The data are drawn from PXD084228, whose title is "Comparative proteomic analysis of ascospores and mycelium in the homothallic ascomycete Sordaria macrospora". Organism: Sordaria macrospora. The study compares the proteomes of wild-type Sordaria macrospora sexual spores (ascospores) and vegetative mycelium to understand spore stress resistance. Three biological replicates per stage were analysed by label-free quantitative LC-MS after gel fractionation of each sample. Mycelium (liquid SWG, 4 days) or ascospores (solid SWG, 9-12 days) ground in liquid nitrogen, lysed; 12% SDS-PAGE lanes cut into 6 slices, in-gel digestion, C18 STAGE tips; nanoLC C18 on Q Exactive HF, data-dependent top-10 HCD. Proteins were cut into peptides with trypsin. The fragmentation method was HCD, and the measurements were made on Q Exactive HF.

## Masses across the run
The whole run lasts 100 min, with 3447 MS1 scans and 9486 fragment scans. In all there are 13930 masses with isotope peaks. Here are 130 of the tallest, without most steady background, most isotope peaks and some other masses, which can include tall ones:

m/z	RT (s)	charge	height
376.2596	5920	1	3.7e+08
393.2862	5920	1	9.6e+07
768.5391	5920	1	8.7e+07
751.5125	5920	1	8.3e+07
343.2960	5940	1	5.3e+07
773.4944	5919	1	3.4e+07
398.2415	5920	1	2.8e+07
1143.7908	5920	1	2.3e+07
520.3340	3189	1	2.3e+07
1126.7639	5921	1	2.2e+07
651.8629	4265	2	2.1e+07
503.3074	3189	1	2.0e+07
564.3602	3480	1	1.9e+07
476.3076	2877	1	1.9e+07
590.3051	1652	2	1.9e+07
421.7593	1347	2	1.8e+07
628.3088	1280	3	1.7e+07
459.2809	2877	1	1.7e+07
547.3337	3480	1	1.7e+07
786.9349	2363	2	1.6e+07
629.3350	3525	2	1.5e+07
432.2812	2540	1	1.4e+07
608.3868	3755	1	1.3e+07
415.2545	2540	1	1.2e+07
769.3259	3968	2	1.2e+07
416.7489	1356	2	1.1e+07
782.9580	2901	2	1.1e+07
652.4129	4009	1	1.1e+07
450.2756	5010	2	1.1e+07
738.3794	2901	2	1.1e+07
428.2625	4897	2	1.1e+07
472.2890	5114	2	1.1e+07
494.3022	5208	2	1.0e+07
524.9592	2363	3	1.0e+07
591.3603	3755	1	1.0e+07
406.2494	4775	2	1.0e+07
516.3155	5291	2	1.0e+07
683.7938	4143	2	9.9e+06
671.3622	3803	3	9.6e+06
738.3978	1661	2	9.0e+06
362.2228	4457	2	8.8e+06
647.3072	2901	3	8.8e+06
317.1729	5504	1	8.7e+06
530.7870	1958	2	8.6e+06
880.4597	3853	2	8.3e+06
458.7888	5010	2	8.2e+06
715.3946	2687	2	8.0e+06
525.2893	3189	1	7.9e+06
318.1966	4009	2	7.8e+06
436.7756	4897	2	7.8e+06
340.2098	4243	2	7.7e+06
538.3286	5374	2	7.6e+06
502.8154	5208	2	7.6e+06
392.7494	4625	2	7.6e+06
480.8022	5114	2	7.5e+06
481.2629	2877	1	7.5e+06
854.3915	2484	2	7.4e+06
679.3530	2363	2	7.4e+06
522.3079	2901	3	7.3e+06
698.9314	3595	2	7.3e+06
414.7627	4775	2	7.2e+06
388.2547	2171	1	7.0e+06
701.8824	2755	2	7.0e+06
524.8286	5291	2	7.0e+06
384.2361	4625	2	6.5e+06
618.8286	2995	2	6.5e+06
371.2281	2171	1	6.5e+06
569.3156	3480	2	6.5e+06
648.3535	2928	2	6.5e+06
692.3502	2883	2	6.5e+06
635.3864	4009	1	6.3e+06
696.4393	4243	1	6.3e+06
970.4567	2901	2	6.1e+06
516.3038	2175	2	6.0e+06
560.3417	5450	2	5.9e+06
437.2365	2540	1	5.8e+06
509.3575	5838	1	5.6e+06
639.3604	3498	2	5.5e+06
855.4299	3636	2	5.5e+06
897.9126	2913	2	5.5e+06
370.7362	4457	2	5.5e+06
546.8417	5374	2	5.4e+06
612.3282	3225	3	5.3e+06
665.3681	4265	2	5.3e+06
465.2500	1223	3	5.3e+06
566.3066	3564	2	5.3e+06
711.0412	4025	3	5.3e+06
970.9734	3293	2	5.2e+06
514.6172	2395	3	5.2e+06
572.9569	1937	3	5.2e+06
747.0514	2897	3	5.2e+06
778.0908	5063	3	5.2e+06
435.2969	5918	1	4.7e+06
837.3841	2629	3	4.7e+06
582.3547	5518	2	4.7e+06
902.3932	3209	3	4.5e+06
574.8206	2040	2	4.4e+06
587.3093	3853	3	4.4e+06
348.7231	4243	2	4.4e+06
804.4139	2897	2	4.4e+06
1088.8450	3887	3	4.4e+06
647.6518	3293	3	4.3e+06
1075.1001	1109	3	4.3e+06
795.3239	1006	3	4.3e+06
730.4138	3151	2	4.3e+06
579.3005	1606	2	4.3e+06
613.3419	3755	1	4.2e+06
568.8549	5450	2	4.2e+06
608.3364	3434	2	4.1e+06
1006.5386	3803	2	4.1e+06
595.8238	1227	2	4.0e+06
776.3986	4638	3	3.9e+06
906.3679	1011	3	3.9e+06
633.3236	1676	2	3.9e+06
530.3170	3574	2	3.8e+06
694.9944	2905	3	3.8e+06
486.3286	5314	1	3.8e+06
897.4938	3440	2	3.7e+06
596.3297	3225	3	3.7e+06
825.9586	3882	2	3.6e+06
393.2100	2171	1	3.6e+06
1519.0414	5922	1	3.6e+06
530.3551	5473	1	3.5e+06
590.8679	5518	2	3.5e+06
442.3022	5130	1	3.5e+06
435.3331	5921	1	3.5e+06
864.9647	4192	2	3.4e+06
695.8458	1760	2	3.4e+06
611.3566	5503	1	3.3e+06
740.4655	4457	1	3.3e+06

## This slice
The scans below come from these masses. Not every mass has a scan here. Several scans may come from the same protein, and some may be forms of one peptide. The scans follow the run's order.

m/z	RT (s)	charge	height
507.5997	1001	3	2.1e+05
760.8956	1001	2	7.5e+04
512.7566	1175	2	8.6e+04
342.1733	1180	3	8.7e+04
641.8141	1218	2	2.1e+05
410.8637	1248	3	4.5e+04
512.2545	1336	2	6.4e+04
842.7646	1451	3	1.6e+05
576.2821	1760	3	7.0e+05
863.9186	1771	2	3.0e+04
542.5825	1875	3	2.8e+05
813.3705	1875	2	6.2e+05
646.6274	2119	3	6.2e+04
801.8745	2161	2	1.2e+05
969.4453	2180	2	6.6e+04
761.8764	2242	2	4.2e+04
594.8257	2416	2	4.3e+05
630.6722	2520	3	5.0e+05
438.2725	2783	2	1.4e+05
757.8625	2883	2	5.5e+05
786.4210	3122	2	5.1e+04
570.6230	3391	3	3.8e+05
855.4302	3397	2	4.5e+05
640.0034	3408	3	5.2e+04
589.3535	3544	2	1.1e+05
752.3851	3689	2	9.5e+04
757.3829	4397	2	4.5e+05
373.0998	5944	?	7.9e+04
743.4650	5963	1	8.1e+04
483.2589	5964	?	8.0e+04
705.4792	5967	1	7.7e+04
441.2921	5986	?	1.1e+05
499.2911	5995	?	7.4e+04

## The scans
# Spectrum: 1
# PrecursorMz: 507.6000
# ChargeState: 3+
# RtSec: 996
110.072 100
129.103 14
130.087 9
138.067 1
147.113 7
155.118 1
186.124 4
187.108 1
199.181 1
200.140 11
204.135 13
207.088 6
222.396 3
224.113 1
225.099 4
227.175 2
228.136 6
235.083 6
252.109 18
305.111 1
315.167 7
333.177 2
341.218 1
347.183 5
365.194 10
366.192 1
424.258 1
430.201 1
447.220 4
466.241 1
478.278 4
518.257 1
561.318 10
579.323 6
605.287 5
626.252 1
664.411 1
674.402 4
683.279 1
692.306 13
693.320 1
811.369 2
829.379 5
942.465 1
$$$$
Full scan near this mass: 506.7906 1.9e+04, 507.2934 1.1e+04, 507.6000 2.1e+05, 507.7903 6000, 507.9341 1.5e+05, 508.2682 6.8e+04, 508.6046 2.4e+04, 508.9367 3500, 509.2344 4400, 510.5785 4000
Peak annotations: 147.11 [y1], 204.14 [y2], 333.18 [y3], 447.22 [y4], 224.11 [y4++], 518.26 [y5], 605.29 [y6], 829.38 [y8], 942.47 [y9], 252.11 [b2], 365.19 [b3], 478.28 [b4], 579.32 [b5], 129.10 [y1-H2O], 130.09 [y1-NH3], 186.12 [y2-H2O], 187.11 [y2-NH3], 315.17 [y3-H2O], 811.37 [y8-H2O], 235.08 [b2-NH3], 347.18 [b3-H2O], 561.32 [b5-H2O], 674.40 [b6-H2O], 199.18 [internal IL-CO], 200.14 [internal NI-CO], 207.09 [internal HS-H2O], 225.10 [internal HS], 227.18 [internal IL], 228.14 [internal NI], 341.22 [internal NIL], 110.07 [immonium H]
Assignment: HNILTLHSSANEGK (firm)

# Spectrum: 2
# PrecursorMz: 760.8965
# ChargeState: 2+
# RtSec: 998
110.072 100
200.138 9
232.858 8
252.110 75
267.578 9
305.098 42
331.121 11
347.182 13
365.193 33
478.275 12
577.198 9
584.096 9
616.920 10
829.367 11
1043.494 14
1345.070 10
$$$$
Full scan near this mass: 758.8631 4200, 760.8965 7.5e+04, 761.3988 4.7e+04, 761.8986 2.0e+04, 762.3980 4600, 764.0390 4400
Same neutral mass as scan 1, in a different charge state and at about the same time. Recurring here: scan 1's b2, b3, b4 and y8.
Peak annotations: 829.37 [y8], 1043.49 [y10], 252.11 [b2], 365.19 [b3], 478.28 [b4], 347.18 [b3-H2O], 110.07 [immonium H]
Assignment: HNILTLHSSANEGK (good)

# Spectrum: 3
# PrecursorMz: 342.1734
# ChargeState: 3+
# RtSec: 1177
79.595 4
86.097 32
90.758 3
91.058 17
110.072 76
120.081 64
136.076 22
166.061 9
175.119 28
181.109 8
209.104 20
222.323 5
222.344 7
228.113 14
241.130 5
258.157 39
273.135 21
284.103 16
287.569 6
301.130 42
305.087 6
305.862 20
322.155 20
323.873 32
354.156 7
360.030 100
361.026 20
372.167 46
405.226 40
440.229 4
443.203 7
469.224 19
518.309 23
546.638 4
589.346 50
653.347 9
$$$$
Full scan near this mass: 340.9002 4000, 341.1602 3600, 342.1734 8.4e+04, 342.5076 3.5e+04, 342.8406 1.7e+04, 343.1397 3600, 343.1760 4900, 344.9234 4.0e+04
Peak annotations: 175.12 [y1], 322.16 [y2], 469.22 [y3], 653.35 [y5], 372.17 [b3], 443.20 [b4], 258.16 [y2-CH4SO], 405.23 [y3-CH4SO], 518.31 [y4-CH4SO], 589.35 [y5-CH4SO], 354.16 [b3-H2O], 86.10 [immonium L/I], 110.07 [immonium H], 120.08 [immonium F], 136.08 [immonium Y]
Assignment: AYHALFM[Oxidation]R (firm)

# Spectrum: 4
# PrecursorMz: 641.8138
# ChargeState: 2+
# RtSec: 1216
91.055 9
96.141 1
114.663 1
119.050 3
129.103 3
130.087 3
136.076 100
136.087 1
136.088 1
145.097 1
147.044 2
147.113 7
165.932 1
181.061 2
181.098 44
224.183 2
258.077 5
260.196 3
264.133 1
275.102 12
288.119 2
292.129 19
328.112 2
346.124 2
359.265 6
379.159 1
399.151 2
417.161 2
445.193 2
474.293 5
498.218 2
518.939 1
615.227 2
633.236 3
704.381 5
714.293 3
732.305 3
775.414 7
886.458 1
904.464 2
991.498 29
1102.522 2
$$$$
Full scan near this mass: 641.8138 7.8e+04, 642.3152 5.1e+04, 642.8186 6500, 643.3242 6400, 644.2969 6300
Peak annotations: 147.11 [y1], 260.20 [y2], 359.27 [y3], 474.29 [y4], 704.38 [y6], 775.41 [y7], 904.46 [y8], 991.50 [y9], 292.13 [b2], 379.16 [b3], 129.10 [y1-H2O], 130.09 [y1-NH3], 886.46 [y8-H2O], 1102.52 [y10-NH3], 275.10 [b2-NH3], 264.13 [a2], 288.12 [internal SEA], 328.11 [internal TED-H2O], 346.12 [internal TED], 417.16 [internal ATED], 445.19 [internal TEDV], 136.08 [immonium Y]
Assignment: YQSEATEDVIK (firm)

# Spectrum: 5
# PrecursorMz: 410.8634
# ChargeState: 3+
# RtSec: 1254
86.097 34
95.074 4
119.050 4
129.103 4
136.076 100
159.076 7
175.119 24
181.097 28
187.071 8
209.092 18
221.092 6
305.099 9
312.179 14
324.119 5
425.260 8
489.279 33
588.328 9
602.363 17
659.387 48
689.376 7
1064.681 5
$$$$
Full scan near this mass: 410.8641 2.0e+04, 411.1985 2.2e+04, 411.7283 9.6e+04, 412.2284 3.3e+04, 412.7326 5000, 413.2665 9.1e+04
Peak annotations: 175.12 [y1], 312.18 [y2], 425.26 [y3], 588.33 [y4], 689.38 [y5], 209.09 [b2-H2O], 324.12 [b3-H2O], 159.08 [internal DA-CO], 187.07 [internal DA], 86.10 [immonium L/I], 136.08 [immonium Y]
Assignment: EPDAETYLHR (firm)

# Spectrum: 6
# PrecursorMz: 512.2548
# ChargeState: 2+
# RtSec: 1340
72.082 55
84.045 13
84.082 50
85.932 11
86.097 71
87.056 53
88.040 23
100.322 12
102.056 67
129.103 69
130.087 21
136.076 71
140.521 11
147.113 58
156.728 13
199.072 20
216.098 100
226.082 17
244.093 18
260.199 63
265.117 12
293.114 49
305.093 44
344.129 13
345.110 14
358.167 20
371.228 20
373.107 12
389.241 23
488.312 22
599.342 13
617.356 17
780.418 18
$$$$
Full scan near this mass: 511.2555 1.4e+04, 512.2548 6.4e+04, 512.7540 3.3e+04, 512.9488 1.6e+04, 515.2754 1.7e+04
Peak annotations: 147.11 [y1], 260.20 [y2], 389.24 [y3], 488.31 [y4], 617.36 [y5], 780.42 [y6], 244.09 [b2], 129.10 [y1-H2O], 130.09 [y1-NH3], 371.23 [y3-H2O], 599.34 [y5-H2O], 226.08 [b2-H2O], 87.06 [a1], 216.10 [a2], 265.12 [internal EY-CO], 293.11 [internal EY], 72.08 [immonium V], 84.05 [immonium E-H2O], 84.08 [immonium K-NH3], 86.10 [immonium L/I], 102.06 [immonium E], 136.08 [immonium Y]
Assignment: NEYEVEIK (firm)

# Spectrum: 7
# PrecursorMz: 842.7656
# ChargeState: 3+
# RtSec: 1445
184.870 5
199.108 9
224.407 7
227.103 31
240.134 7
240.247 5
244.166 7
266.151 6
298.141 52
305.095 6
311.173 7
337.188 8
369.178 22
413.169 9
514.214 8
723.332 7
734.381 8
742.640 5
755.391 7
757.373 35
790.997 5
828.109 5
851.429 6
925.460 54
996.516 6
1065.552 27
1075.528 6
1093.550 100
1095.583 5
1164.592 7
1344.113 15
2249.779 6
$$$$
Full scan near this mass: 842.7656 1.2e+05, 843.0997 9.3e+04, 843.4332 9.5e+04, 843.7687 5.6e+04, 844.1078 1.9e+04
Peak annotations: 244.17 [y2], 757.37 [y7], 925.46 [y9], 1093.55 [y11], 1164.59 [y12], 755.39 [b7], 1065.55 [b11], 1075.53 [y11-H2O], 199.11 [internal PE-CO], 227.10 [internal PE], 240.13 [internal APA], 266.15 [internal PAP], 298.14 [internal EAP], 311.17 [internal APAA], 337.19 [internal APAP], 369.18 [internal EAPA], 413.17 [internal PDEA], 514.21 [internal PASEE]
Assignment: ITKPDEAPAAAPEAAPAPAPASEEPK (good)

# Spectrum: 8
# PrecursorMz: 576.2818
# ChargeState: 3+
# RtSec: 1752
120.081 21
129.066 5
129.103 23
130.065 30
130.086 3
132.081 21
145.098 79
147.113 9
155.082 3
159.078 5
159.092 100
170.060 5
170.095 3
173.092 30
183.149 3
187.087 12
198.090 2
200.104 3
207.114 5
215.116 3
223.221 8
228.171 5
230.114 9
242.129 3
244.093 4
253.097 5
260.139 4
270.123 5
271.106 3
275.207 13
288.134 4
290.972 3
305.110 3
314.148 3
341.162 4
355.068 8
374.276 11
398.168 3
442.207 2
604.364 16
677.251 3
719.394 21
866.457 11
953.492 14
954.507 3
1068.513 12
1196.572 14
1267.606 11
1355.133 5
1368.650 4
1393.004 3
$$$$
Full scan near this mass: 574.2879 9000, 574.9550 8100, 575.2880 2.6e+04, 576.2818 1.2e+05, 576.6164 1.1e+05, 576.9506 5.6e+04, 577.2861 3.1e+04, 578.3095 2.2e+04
Peak annotations: 147.11 [y1], 275.21 [y2], 374.28 [y3], 604.36 [y5], 719.39 [y6], 866.46 [y7], 953.49 [y8], 1068.51 [y9], 1196.57 [y11], 1267.61 [y12], 1368.65 [y13], 173.09 [b2], 129.10 [y1-H2O], 130.09 [y1-NH3], 155.08 [b2-H2O], 341.16 [b3-H2O], 442.21 [b4-H2O], 145.10 [a2], 129.07 [internal AG], 200.10 [internal AGA], 228.17 [internal VK], 230.11 [internal TAG], 244.09 [internal GAD], 260.14 [internal WT-CO], 270.12 [internal WT-H2O], 288.13 [internal WT], 120.08 [immonium F], 159.09 [immonium W]
Assignment: TAWTAGADSFDTEVKK (firm)

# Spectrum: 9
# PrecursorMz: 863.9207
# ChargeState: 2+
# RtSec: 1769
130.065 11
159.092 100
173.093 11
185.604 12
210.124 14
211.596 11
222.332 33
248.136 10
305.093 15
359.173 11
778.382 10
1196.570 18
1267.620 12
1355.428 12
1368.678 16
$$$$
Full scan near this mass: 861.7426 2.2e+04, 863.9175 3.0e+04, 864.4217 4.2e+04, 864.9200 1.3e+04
The same neutral mass as scan 8, at another charge and at about the same time. Shared peaks include that scan's b2, y12 and y13.
Peak annotations: 1267.62 [y12], 1368.68 [y13], 173.09 [b2], 359.17 [b3], 159.09 [immonium W]
Assignment: TAWTAGADSFDTEVKK (good)

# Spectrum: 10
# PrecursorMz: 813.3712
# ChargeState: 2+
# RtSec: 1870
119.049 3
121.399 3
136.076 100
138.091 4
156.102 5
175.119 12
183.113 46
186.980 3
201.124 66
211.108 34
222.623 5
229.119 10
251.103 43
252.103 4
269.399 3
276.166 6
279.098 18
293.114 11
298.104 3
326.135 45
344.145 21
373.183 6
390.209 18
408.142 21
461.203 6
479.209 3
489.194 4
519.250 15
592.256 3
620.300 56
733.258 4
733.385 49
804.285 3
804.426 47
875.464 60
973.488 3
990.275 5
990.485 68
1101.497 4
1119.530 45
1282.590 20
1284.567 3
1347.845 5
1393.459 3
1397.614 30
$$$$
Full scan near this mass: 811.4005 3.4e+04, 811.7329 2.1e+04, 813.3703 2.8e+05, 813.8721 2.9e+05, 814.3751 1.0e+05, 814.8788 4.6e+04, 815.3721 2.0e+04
Peak annotations: 175.12 [y1], 276.17 [y2], 390.21 [y3], 519.25 [y4], 620.30 [y5], 733.39 [y6], 804.43 [y7], 875.46 [y8], 990.49 [y9], 1119.53 [y10], 1282.59 [y11], 1397.61 [y12], 229.12 [b2], 344.15 [b3], 373.18 [y3-NH3], 211.11 [b2-H2O], 326.14 [b3-H2O], 489.19 [b4-H2O], 201.12 [a2], 251.10 [internal DY-CO], 279.10 [internal DY], 293.11 [internal YE], 408.14 [internal DYE], 136.08 [immonium Y]
Assignment: EVDYEDAALTENTR (firm)

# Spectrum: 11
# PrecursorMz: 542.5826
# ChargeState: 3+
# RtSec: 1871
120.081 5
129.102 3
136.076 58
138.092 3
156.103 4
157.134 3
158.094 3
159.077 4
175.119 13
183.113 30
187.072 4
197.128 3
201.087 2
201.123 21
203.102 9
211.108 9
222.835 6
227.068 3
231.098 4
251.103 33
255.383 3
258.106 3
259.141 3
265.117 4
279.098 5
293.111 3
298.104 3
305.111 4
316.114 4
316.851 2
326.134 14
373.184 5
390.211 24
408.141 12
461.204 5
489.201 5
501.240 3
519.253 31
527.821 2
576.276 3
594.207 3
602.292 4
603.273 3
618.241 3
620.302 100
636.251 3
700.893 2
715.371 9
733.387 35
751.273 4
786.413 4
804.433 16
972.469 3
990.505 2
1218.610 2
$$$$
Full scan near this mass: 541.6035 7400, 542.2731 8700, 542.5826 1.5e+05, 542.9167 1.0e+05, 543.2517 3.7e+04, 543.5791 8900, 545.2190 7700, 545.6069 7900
Same neutral mass as scan 10, in a different charge state and at about the same time. Recurring here: scan 10's y1, y3, y4, y5 and y6.
Peak annotations: 175.12 [y1], 390.21 [y3], 519.25 [y4], 620.30 [y5], 733.39 [y6], 636.25 [b5], 751.27 [b6], 158.09 [y1-NH3], 259.14 [y2-NH3], 373.18 [y3-NH3], 501.24 [y4-H2O], 602.29 [y5-H2O], 603.27 [y5-NH3], 715.37 [y6-H2O], 786.41 [y7-H2O], 972.47 [y9-H2O], 211.11 [b2-H2O], 326.13 [b3-H2O], 489.20 [b4-H2O], 618.24 [b5-H2O], 201.12 [a2], 159.08 [internal DA-CO], 187.07 [internal DA], 203.10 [internal TE-CO], 231.10 [internal TE], 251.10 [internal DY-CO], 279.10 [internal DY], 298.10 [internal EDA-H2O], 316.11 [internal EDA], 408.14 [internal DYE], 136.08 [immonium Y]
Assignment: EVDYEDAALTENTR (firm)

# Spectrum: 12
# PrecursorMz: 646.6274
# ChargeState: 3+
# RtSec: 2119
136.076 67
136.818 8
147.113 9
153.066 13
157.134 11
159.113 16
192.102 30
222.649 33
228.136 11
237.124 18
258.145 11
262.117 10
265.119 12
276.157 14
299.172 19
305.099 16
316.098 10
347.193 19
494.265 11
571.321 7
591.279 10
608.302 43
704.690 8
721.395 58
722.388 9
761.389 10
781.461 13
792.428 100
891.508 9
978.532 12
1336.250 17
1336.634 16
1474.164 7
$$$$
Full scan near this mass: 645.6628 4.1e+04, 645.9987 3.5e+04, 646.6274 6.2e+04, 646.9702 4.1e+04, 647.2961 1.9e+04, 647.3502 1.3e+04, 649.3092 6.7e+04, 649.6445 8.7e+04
Peak annotations: 147.11 [y1], 276.16 [y2], 347.19 [y3], 494.27 [y4], 608.30 [y5], 721.40 [y6], 792.43 [y7], 891.51 [y8], 978.53 [y9], 265.12 [b2], 258.15 [y2-H2O], 591.28 [y5-NH3], 237.12 [a2], 228.14 [internal IN], 262.12 [internal NF], 299.17 [internal AIN], 136.08 [immonium Y]
Assignment: YTEGM[Oxidation]SSSTSVAINFAEK (good)

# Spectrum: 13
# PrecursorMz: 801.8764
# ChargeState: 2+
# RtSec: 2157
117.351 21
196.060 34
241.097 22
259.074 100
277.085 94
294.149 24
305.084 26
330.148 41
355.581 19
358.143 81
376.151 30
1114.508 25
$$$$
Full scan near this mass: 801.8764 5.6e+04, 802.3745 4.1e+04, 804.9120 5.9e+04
Peak annotations: 294.15 [y2], 1114.51 [y10], 277.09 [b2], 376.15 [b3], 259.07 [b2-H2O], 358.14 [b3-H2O]
Assignment: EM[Oxidation]VILGTEYAGEM[Oxidation]K (good)

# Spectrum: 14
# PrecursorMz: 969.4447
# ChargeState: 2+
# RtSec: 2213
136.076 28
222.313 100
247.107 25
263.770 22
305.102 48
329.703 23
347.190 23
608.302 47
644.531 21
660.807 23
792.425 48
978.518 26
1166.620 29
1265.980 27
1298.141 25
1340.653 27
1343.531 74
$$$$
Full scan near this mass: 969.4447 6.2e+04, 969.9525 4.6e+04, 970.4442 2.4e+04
The same neutral mass as scan 12, in a different charge state, but 2 min later. The peaks in common include scan 12's y3, y5, y7 and y9.
Peak annotations: 347.19 [y3], 608.30 [y5], 792.43 [y7], 978.52 [y9], 1166.62 [y11], 1340.65 [y13], 247.11 [b2-H2O], 136.08 [immonium Y]
Assignment: YTEGM[Oxidation]SSSTSVAINFAEK (good)

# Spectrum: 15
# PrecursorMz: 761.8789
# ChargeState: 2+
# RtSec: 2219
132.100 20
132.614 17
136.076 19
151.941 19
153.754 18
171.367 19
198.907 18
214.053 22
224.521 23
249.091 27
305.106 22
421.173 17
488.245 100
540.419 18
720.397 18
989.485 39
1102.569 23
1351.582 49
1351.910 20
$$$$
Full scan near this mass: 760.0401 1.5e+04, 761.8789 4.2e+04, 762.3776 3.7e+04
Peak annotations: 488.25 [y4], 989.49 [y9], 1102.57 [y10], 249.09 [b2], 421.17 [b4]
Assignment: TM[Oxidation]TAISLSVDPESR (good)

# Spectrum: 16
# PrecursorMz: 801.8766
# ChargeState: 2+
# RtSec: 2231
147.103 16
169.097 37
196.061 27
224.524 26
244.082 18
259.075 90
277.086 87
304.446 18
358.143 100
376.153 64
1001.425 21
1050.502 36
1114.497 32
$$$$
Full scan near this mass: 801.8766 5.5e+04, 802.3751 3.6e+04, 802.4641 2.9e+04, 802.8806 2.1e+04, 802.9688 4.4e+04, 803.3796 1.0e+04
The same precursor as scan 13. The peaks in common include scan 13's b2, b3 and y10.
Peak annotations: 1001.43 [y9], 1114.50 [y10], 277.09 [b2], 376.15 [b3], 259.08 [b2-H2O], 358.14 [b3-H2O]
Assignment: EM[Oxidation]VILGTEYAGEM[Oxidation]K (good)

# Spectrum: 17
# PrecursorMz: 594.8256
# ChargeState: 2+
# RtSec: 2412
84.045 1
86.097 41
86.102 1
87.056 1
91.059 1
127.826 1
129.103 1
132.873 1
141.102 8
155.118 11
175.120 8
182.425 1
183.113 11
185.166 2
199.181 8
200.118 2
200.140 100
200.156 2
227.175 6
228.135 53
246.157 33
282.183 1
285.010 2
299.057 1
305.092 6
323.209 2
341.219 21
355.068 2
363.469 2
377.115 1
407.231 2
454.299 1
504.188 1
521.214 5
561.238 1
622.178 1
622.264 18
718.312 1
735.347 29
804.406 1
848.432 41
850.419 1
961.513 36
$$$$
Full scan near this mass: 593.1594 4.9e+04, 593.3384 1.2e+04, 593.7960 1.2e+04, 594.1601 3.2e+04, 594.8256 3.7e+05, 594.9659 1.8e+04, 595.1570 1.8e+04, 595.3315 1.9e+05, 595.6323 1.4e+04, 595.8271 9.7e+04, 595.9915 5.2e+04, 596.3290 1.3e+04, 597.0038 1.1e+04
Peak annotations: 175.12 [y1], 246.16 [y2], 521.21 [y4], 622.26 [y5], 735.35 [y6], 848.43 [y7], 961.51 [y8], 228.14 [b2], 341.22 [b3], 454.30 [b4], 504.19 [y4-NH3], 323.21 [b3-H2O], 87.06 [a1], 200.14 [a2], 199.18 [internal II-CO], 227.18 [internal II], 377.12 [internal TC[Carbamidomethyl]D], 86.10 [immonium L/I]
Assignment: NIILLTC[Carbamidomethyl]DAR (firm)

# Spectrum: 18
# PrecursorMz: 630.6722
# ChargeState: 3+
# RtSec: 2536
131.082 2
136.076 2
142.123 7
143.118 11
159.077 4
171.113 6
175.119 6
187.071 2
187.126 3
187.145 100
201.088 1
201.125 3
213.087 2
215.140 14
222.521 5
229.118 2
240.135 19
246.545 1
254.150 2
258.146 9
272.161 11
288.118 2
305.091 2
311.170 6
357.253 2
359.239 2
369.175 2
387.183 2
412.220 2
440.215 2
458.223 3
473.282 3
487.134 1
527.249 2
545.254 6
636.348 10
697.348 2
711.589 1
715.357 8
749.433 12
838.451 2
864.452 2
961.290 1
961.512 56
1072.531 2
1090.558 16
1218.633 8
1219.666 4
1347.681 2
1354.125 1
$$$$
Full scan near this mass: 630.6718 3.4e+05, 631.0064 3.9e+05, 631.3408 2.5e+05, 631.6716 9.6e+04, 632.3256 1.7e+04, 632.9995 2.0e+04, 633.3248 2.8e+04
Peak annotations: 175.12 [y1], 359.24 [y3], 473.28 [y4], 636.35 [y5], 749.43 [y6], 864.45 [y7], 961.51 [y8], 1090.56 [y9], 1218.63 [y10], 1347.68 [y11], 838.45 [y15++], 215.14 [b2], 272.16 [b3], 1072.53 [y9-H2O], 254.15 [b3-H2O], 187.15 [a2], 131.08 [internal SA-CO], 143.12 [internal IG-CO], 159.08 [internal SA], 171.11 [internal IG], 201.09 [internal AE], 201.13 [internal LS], 213.09 [internal PD], 229.12 [internal DI], 240.14 [internal EK-H2O], 258.15 [internal EK], 288.12 [internal SAE], 458.22 [internal AEKE], 136.08 [immonium Y]
Assignment: TIGLSAEKEPDIYNAIR (firm)

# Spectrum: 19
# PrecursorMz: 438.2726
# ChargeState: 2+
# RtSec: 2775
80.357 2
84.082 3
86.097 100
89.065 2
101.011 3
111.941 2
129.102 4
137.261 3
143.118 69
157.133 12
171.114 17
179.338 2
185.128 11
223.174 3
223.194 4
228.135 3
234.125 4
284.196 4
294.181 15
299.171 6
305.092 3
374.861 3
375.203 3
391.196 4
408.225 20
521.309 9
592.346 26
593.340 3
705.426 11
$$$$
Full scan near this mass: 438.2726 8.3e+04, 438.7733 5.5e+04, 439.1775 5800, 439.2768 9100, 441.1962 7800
Peak annotations: 294.18 [y2], 408.23 [y3], 521.31 [y4], 592.35 [y5], 705.43 [y6], 171.11 [b2], 284.20 [b3], 129.10 [y1-H2O], 391.20 [y3-NH3], 143.12 [a2], 157.13 [internal LA-CO], 185.13 [internal LA], 228.14 [internal IN], 299.17 [internal AIN], 375.20 [internal INF], 84.08 [immonium K-NH3], 86.10 [immonium L/I]
Assignment: GLLAINFK (firm)

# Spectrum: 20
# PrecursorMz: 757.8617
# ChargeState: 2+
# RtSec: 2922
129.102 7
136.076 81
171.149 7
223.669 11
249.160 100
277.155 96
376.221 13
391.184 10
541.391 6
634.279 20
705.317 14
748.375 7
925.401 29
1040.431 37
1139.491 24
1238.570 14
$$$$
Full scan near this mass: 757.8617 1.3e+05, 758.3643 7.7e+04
Peak annotations: 391.18 [y3], 634.28 [y5], 705.32 [y6], 925.40 [y8], 1040.43 [y9], 1139.49 [y10], 1238.57 [y11], 277.16 [b2], 376.22 [b3], 129.10 [y1-H2O], 249.16 [a2], 136.08 [immonium Y]
Assignment: IYVVDGYAGWDEK (firm)

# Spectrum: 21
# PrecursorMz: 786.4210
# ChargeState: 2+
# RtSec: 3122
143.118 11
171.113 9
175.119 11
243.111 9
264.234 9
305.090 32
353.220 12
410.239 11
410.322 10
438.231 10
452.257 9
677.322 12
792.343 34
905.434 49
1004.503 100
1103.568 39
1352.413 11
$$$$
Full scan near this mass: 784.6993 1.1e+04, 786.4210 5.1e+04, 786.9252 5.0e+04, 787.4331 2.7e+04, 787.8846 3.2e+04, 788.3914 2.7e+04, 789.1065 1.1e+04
Peak annotations: 175.12 [y1], 677.32 [y7], 792.34 [y8], 905.43 [y9], 1004.50 [y10], 1103.57 [y11], 171.11 [b2], 143.12 [a2]
Assignment: GLLNAVVIDESAASGR (good)

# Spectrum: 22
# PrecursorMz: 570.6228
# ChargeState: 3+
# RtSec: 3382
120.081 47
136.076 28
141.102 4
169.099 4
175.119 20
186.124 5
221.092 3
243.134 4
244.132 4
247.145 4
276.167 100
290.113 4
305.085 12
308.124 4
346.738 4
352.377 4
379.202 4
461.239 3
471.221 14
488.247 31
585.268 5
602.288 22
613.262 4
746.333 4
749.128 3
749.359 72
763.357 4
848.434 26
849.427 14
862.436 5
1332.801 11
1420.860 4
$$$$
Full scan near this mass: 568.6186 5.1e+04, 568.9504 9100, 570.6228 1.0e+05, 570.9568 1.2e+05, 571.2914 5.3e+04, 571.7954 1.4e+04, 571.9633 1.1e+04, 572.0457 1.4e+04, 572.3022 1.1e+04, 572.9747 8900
Peak annotations: 175.12 [y1], 276.17 [y2], 488.25 [y4], 602.29 [y5], 749.36 [y6], 848.43 [y7], 221.09 [b2], 308.12 [b3], 763.36 [b7], 862.44 [b8], 471.22 [y4-NH3], 585.27 [y5-NH3], 290.11 [b3-H2O], 746.33 [b7-NH3], 243.13 [internal LE], 244.13 [internal GSV], 247.15 [internal VF], 120.08 [immonium F], 136.08 [immonium Y]
Assignment: YGSVLENVVFNPDTR (firm)

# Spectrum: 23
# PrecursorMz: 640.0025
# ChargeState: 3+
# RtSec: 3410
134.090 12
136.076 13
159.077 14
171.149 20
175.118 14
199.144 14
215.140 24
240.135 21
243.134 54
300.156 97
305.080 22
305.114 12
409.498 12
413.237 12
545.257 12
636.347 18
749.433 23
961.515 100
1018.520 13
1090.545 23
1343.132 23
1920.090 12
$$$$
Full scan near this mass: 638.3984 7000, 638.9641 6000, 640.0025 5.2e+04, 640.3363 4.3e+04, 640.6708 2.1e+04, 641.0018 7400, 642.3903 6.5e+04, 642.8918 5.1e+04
Compared with scan 18, this peptide measures about 27.99 Da heavier. The peaks in common include scan 18's y1, y5, y6, y8 and y9. Moved by the same mass: that scan's b2 to 243.13, b3 to 300.16.
Peak annotations: 175.12 [y1], 636.35 [y5], 749.43 [y6], 961.52 [y8], 1090.55 [y9], 243.13 [b2], 300.16 [b3], 413.24 [b4], 215.14 [a2], 159.08 [internal SA], 136.08 [immonium Y]
Assignment: [Formyl]-TIGLSAEKEPDIYNAIR (good)

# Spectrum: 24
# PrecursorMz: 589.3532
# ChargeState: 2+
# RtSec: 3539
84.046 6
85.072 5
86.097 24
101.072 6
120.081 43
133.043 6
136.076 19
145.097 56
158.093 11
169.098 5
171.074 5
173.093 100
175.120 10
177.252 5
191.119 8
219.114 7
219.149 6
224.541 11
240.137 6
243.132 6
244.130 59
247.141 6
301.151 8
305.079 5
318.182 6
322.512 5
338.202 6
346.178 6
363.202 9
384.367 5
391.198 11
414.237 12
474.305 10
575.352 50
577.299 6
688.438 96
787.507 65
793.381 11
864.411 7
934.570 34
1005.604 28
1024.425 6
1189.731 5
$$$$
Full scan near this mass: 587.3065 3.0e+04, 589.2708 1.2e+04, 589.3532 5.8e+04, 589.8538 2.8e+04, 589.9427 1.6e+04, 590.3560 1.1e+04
Peak annotations: 175.12 [y1], 474.31 [y4], 575.35 [y5], 688.44 [y6], 787.51 [y7], 934.57 [y8], 1005.60 [y9], 173.09 [b2], 244.13 [b3], 391.20 [b4], 158.09 [y1-NH3], 145.10 [a2], 363.20 [a4], 191.12 [internal AF-CO], 219.11 [internal AF], 318.18 [internal AFV], 86.10 [immonium L/I], 120.08 [immonium F]
Assignment: TAAFVLTVLSR (firm)

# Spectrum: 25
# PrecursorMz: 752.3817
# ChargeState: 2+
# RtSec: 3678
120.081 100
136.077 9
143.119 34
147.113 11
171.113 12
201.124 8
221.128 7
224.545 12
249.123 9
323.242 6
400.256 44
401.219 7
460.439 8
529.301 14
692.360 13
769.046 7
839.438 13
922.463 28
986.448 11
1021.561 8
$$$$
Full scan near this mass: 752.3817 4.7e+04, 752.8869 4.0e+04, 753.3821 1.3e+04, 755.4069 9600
Peak annotations: 147.11 [y1], 400.26 [y4], 529.30 [y5], 692.36 [y6], 839.44 [y7], 171.11 [b2], 922.46 [y8-CH4SO], 401.22 [b4-H2O], 143.12 [a2], 201.12 [internal TV], 221.13 [internal FT-CO], 249.12 [internal FT], 120.08 [immonium F], 136.08 [immonium Y]
Assignment: GIFTVM[Oxidation]FYEGPVK (firm)

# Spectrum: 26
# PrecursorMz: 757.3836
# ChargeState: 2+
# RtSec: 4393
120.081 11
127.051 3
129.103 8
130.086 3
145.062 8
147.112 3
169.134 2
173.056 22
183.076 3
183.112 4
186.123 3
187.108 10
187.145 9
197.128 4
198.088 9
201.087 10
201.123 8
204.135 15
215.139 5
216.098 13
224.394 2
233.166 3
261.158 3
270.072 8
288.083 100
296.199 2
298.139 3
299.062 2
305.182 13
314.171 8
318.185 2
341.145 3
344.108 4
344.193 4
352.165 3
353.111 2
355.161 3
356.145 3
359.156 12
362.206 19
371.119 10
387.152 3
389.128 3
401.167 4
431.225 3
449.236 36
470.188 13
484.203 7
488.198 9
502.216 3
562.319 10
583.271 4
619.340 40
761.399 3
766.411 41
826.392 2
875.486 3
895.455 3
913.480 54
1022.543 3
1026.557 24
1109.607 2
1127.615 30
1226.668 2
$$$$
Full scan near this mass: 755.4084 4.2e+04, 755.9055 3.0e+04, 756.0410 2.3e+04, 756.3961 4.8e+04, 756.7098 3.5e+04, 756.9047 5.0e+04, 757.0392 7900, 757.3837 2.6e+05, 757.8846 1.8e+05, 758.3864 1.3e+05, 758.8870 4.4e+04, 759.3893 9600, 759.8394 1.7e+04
Peak annotations: 147.11 [y1], 204.14 [y2], 305.18 [y3], 362.21 [y4], 449.24 [y5], 562.32 [y6], 619.34 [y7], 766.41 [y8], 913.48 [y9], 1026.56 [y10], 1127.62 [y11], 1226.67 [y12], 173.06 [b2], 288.08 [b3], 387.15 [b4], 488.20 [b5], 129.10 [y1-H2O], 130.09 [y1-NH3], 186.12 [y2-H2O], 187.11 [y2-NH3], 344.19 [y4-H2O], 431.23 [y5-H2O], 895.46 [y9-H2O], 1109.61 [y11-H2O], 270.07 [b3-H2O], 470.19 [b5-H2O], 583.27 [b6-H2O], 145.06 [a2], 359.16 [a4], 183.11 [internal VT-H2O], 187.15 [internal TL-CO], 197.13 [internal TL-H2O], 198.09 [internal GTG-H2O], 201.12 [internal VT], 215.14 [internal TL], 216.10 [internal GTG], 233.17 [internal LF-CO], 261.16 [internal LF], 352.17 [internal FFG], 120.08 [immonium F]
Assignment: DGDVTLFFGLSGTGK (firm)

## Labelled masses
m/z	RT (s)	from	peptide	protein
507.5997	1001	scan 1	HNILTLHSSANEGK	Phosphoenolpyruvate carboxykinase (ATP) (A0A8S8ZZC0)
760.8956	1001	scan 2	HNILTLHSSANEGK	Phosphoenolpyruvate carboxykinase (ATP) (A0A8S8ZZC0)
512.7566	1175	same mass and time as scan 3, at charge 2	AYHALFM[Oxidation]R	Phosphoenolpyruvate carboxykinase (ATP) (A0A8S8ZZC0)
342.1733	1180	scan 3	AYHALFM[Oxidation]R	Phosphoenolpyruvate carboxykinase (ATP) (A0A8S8ZZC0)
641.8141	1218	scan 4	YQSEATEDVIK	Phosphoenolpyruvate carboxykinase (ATP) (A0A8S8ZZC0)
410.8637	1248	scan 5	EPDAETYLHR	RNA helicase (A0A8S8ZZ79)
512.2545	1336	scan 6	NEYEVEIK	RNA helicase (A0A8S8ZZ79)
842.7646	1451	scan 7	ITKPDEAPAAAPEAAPAPAPASEEPK	RNA helicase (A0A8S8ZZ79)
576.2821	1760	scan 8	TAWTAGADSFDTEVKK	Phosphoenolpyruvate carboxykinase (ATP) (A0A8S8ZZC0)
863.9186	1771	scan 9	TAWTAGADSFDTEVKK	Phosphoenolpyruvate carboxykinase (ATP) (A0A8S8ZZC0)
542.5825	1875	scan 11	EVDYEDAALTENTR	Phosphoenolpyruvate carboxykinase (ATP) (A0A8S8ZZC0)
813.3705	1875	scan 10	EVDYEDAALTENTR	Phosphoenolpyruvate carboxykinase (ATP) (A0A8S8ZZC0)
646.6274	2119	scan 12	YTEGM[Oxidation]SSSTSVAINFAEK	Phosphoenolpyruvate carboxykinase (ATP) (A0A8S8ZZC0)
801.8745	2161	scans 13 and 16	EM[Oxidation]VILGTEYAGEM[Oxidation]K	Phosphoenolpyruvate carboxykinase (ATP) (A0A8S8ZZC0)
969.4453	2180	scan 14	YTEGM[Oxidation]SSSTSVAINFAEK	Phosphoenolpyruvate carboxykinase (ATP) (A0A8S8ZZC0)
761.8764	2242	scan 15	TM[Oxidation]TAISLSVDPESR	Ornithine aminotransferase (A0A8S8ZBE3)
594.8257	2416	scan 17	NIILLTC[Carbamidomethyl]DAR	Phosphoenolpyruvate carboxykinase (ATP) (A0A8S8ZZC0)
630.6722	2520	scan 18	TIGLSAEKEPDIYNAIR	Phosphoenolpyruvate carboxykinase (ATP) (A0A8S8ZZC0)
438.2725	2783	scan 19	GLLAINFK	RNA helicase (A0A8S8ZZ79)
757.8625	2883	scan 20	IYVVDGYAGWDEK	Phosphoenolpyruvate carboxykinase (ATP) (A0A8S8ZZC0)
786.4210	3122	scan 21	GLLNAVVIDESAASGR	Ornithine aminotransferase (A0A8S8ZBE3)
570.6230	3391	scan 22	YGSVLENVVFNPDTR	Phosphoenolpyruvate carboxykinase (ATP) (A0A8S8ZZC0)
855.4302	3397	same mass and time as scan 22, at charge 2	YGSVLENVVFNPDTR	Phosphoenolpyruvate carboxykinase (ATP) (A0A8S8ZZC0)
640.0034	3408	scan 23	[Formyl]-TIGLSAEKEPDIYNAIR	Phosphoenolpyruvate carboxykinase (ATP) (A0A8S8ZZC0)
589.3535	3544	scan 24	TAAFVLTVLSR	RNA helicase (A0A8S8ZZ79)
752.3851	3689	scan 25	GIFTVM[Oxidation]FYEGPVK	Phosphoenolpyruvate carboxykinase (ATP) (A0A8S8ZZC0)
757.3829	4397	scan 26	DGDVTLFFGLSGTGK	Phosphoenolpyruvate carboxykinase (ATP) (A0A8S8ZZC0)
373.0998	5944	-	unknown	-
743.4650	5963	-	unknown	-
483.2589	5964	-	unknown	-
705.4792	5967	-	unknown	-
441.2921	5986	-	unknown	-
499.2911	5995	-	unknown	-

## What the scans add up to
- Scans 1, 2, 3, 4, 8, 9, 10, 11, 12, 13, 14, 16, 17, 18, 20, 22, 23, 25 and 26: 13 peptides of Phosphoenolpyruvate carboxykinase (ATP) (SMACR_00695, A0A8S8ZZC0). These scans cover residues 156-168, 180-187, 218-249, 251-292, 327-372, 395-404, 542-557 and 569-579 of its 584 residues.
- Scans 5, 6, 7, 19 and 24: 5 peptides of RNA helicase (SMACR_03227, A0A8S8ZZ79). These scans cover residues 8-33, 51-58, 88-95, 127-137 and 400-409 of its 483 residues.
- Scans 15 and 21: 2 peptides of Ornithine aminotransferase (SMACR_02234, A0A8S8ZBE3). These scans cover residues 173-186 and 377-392 of its 452 residues.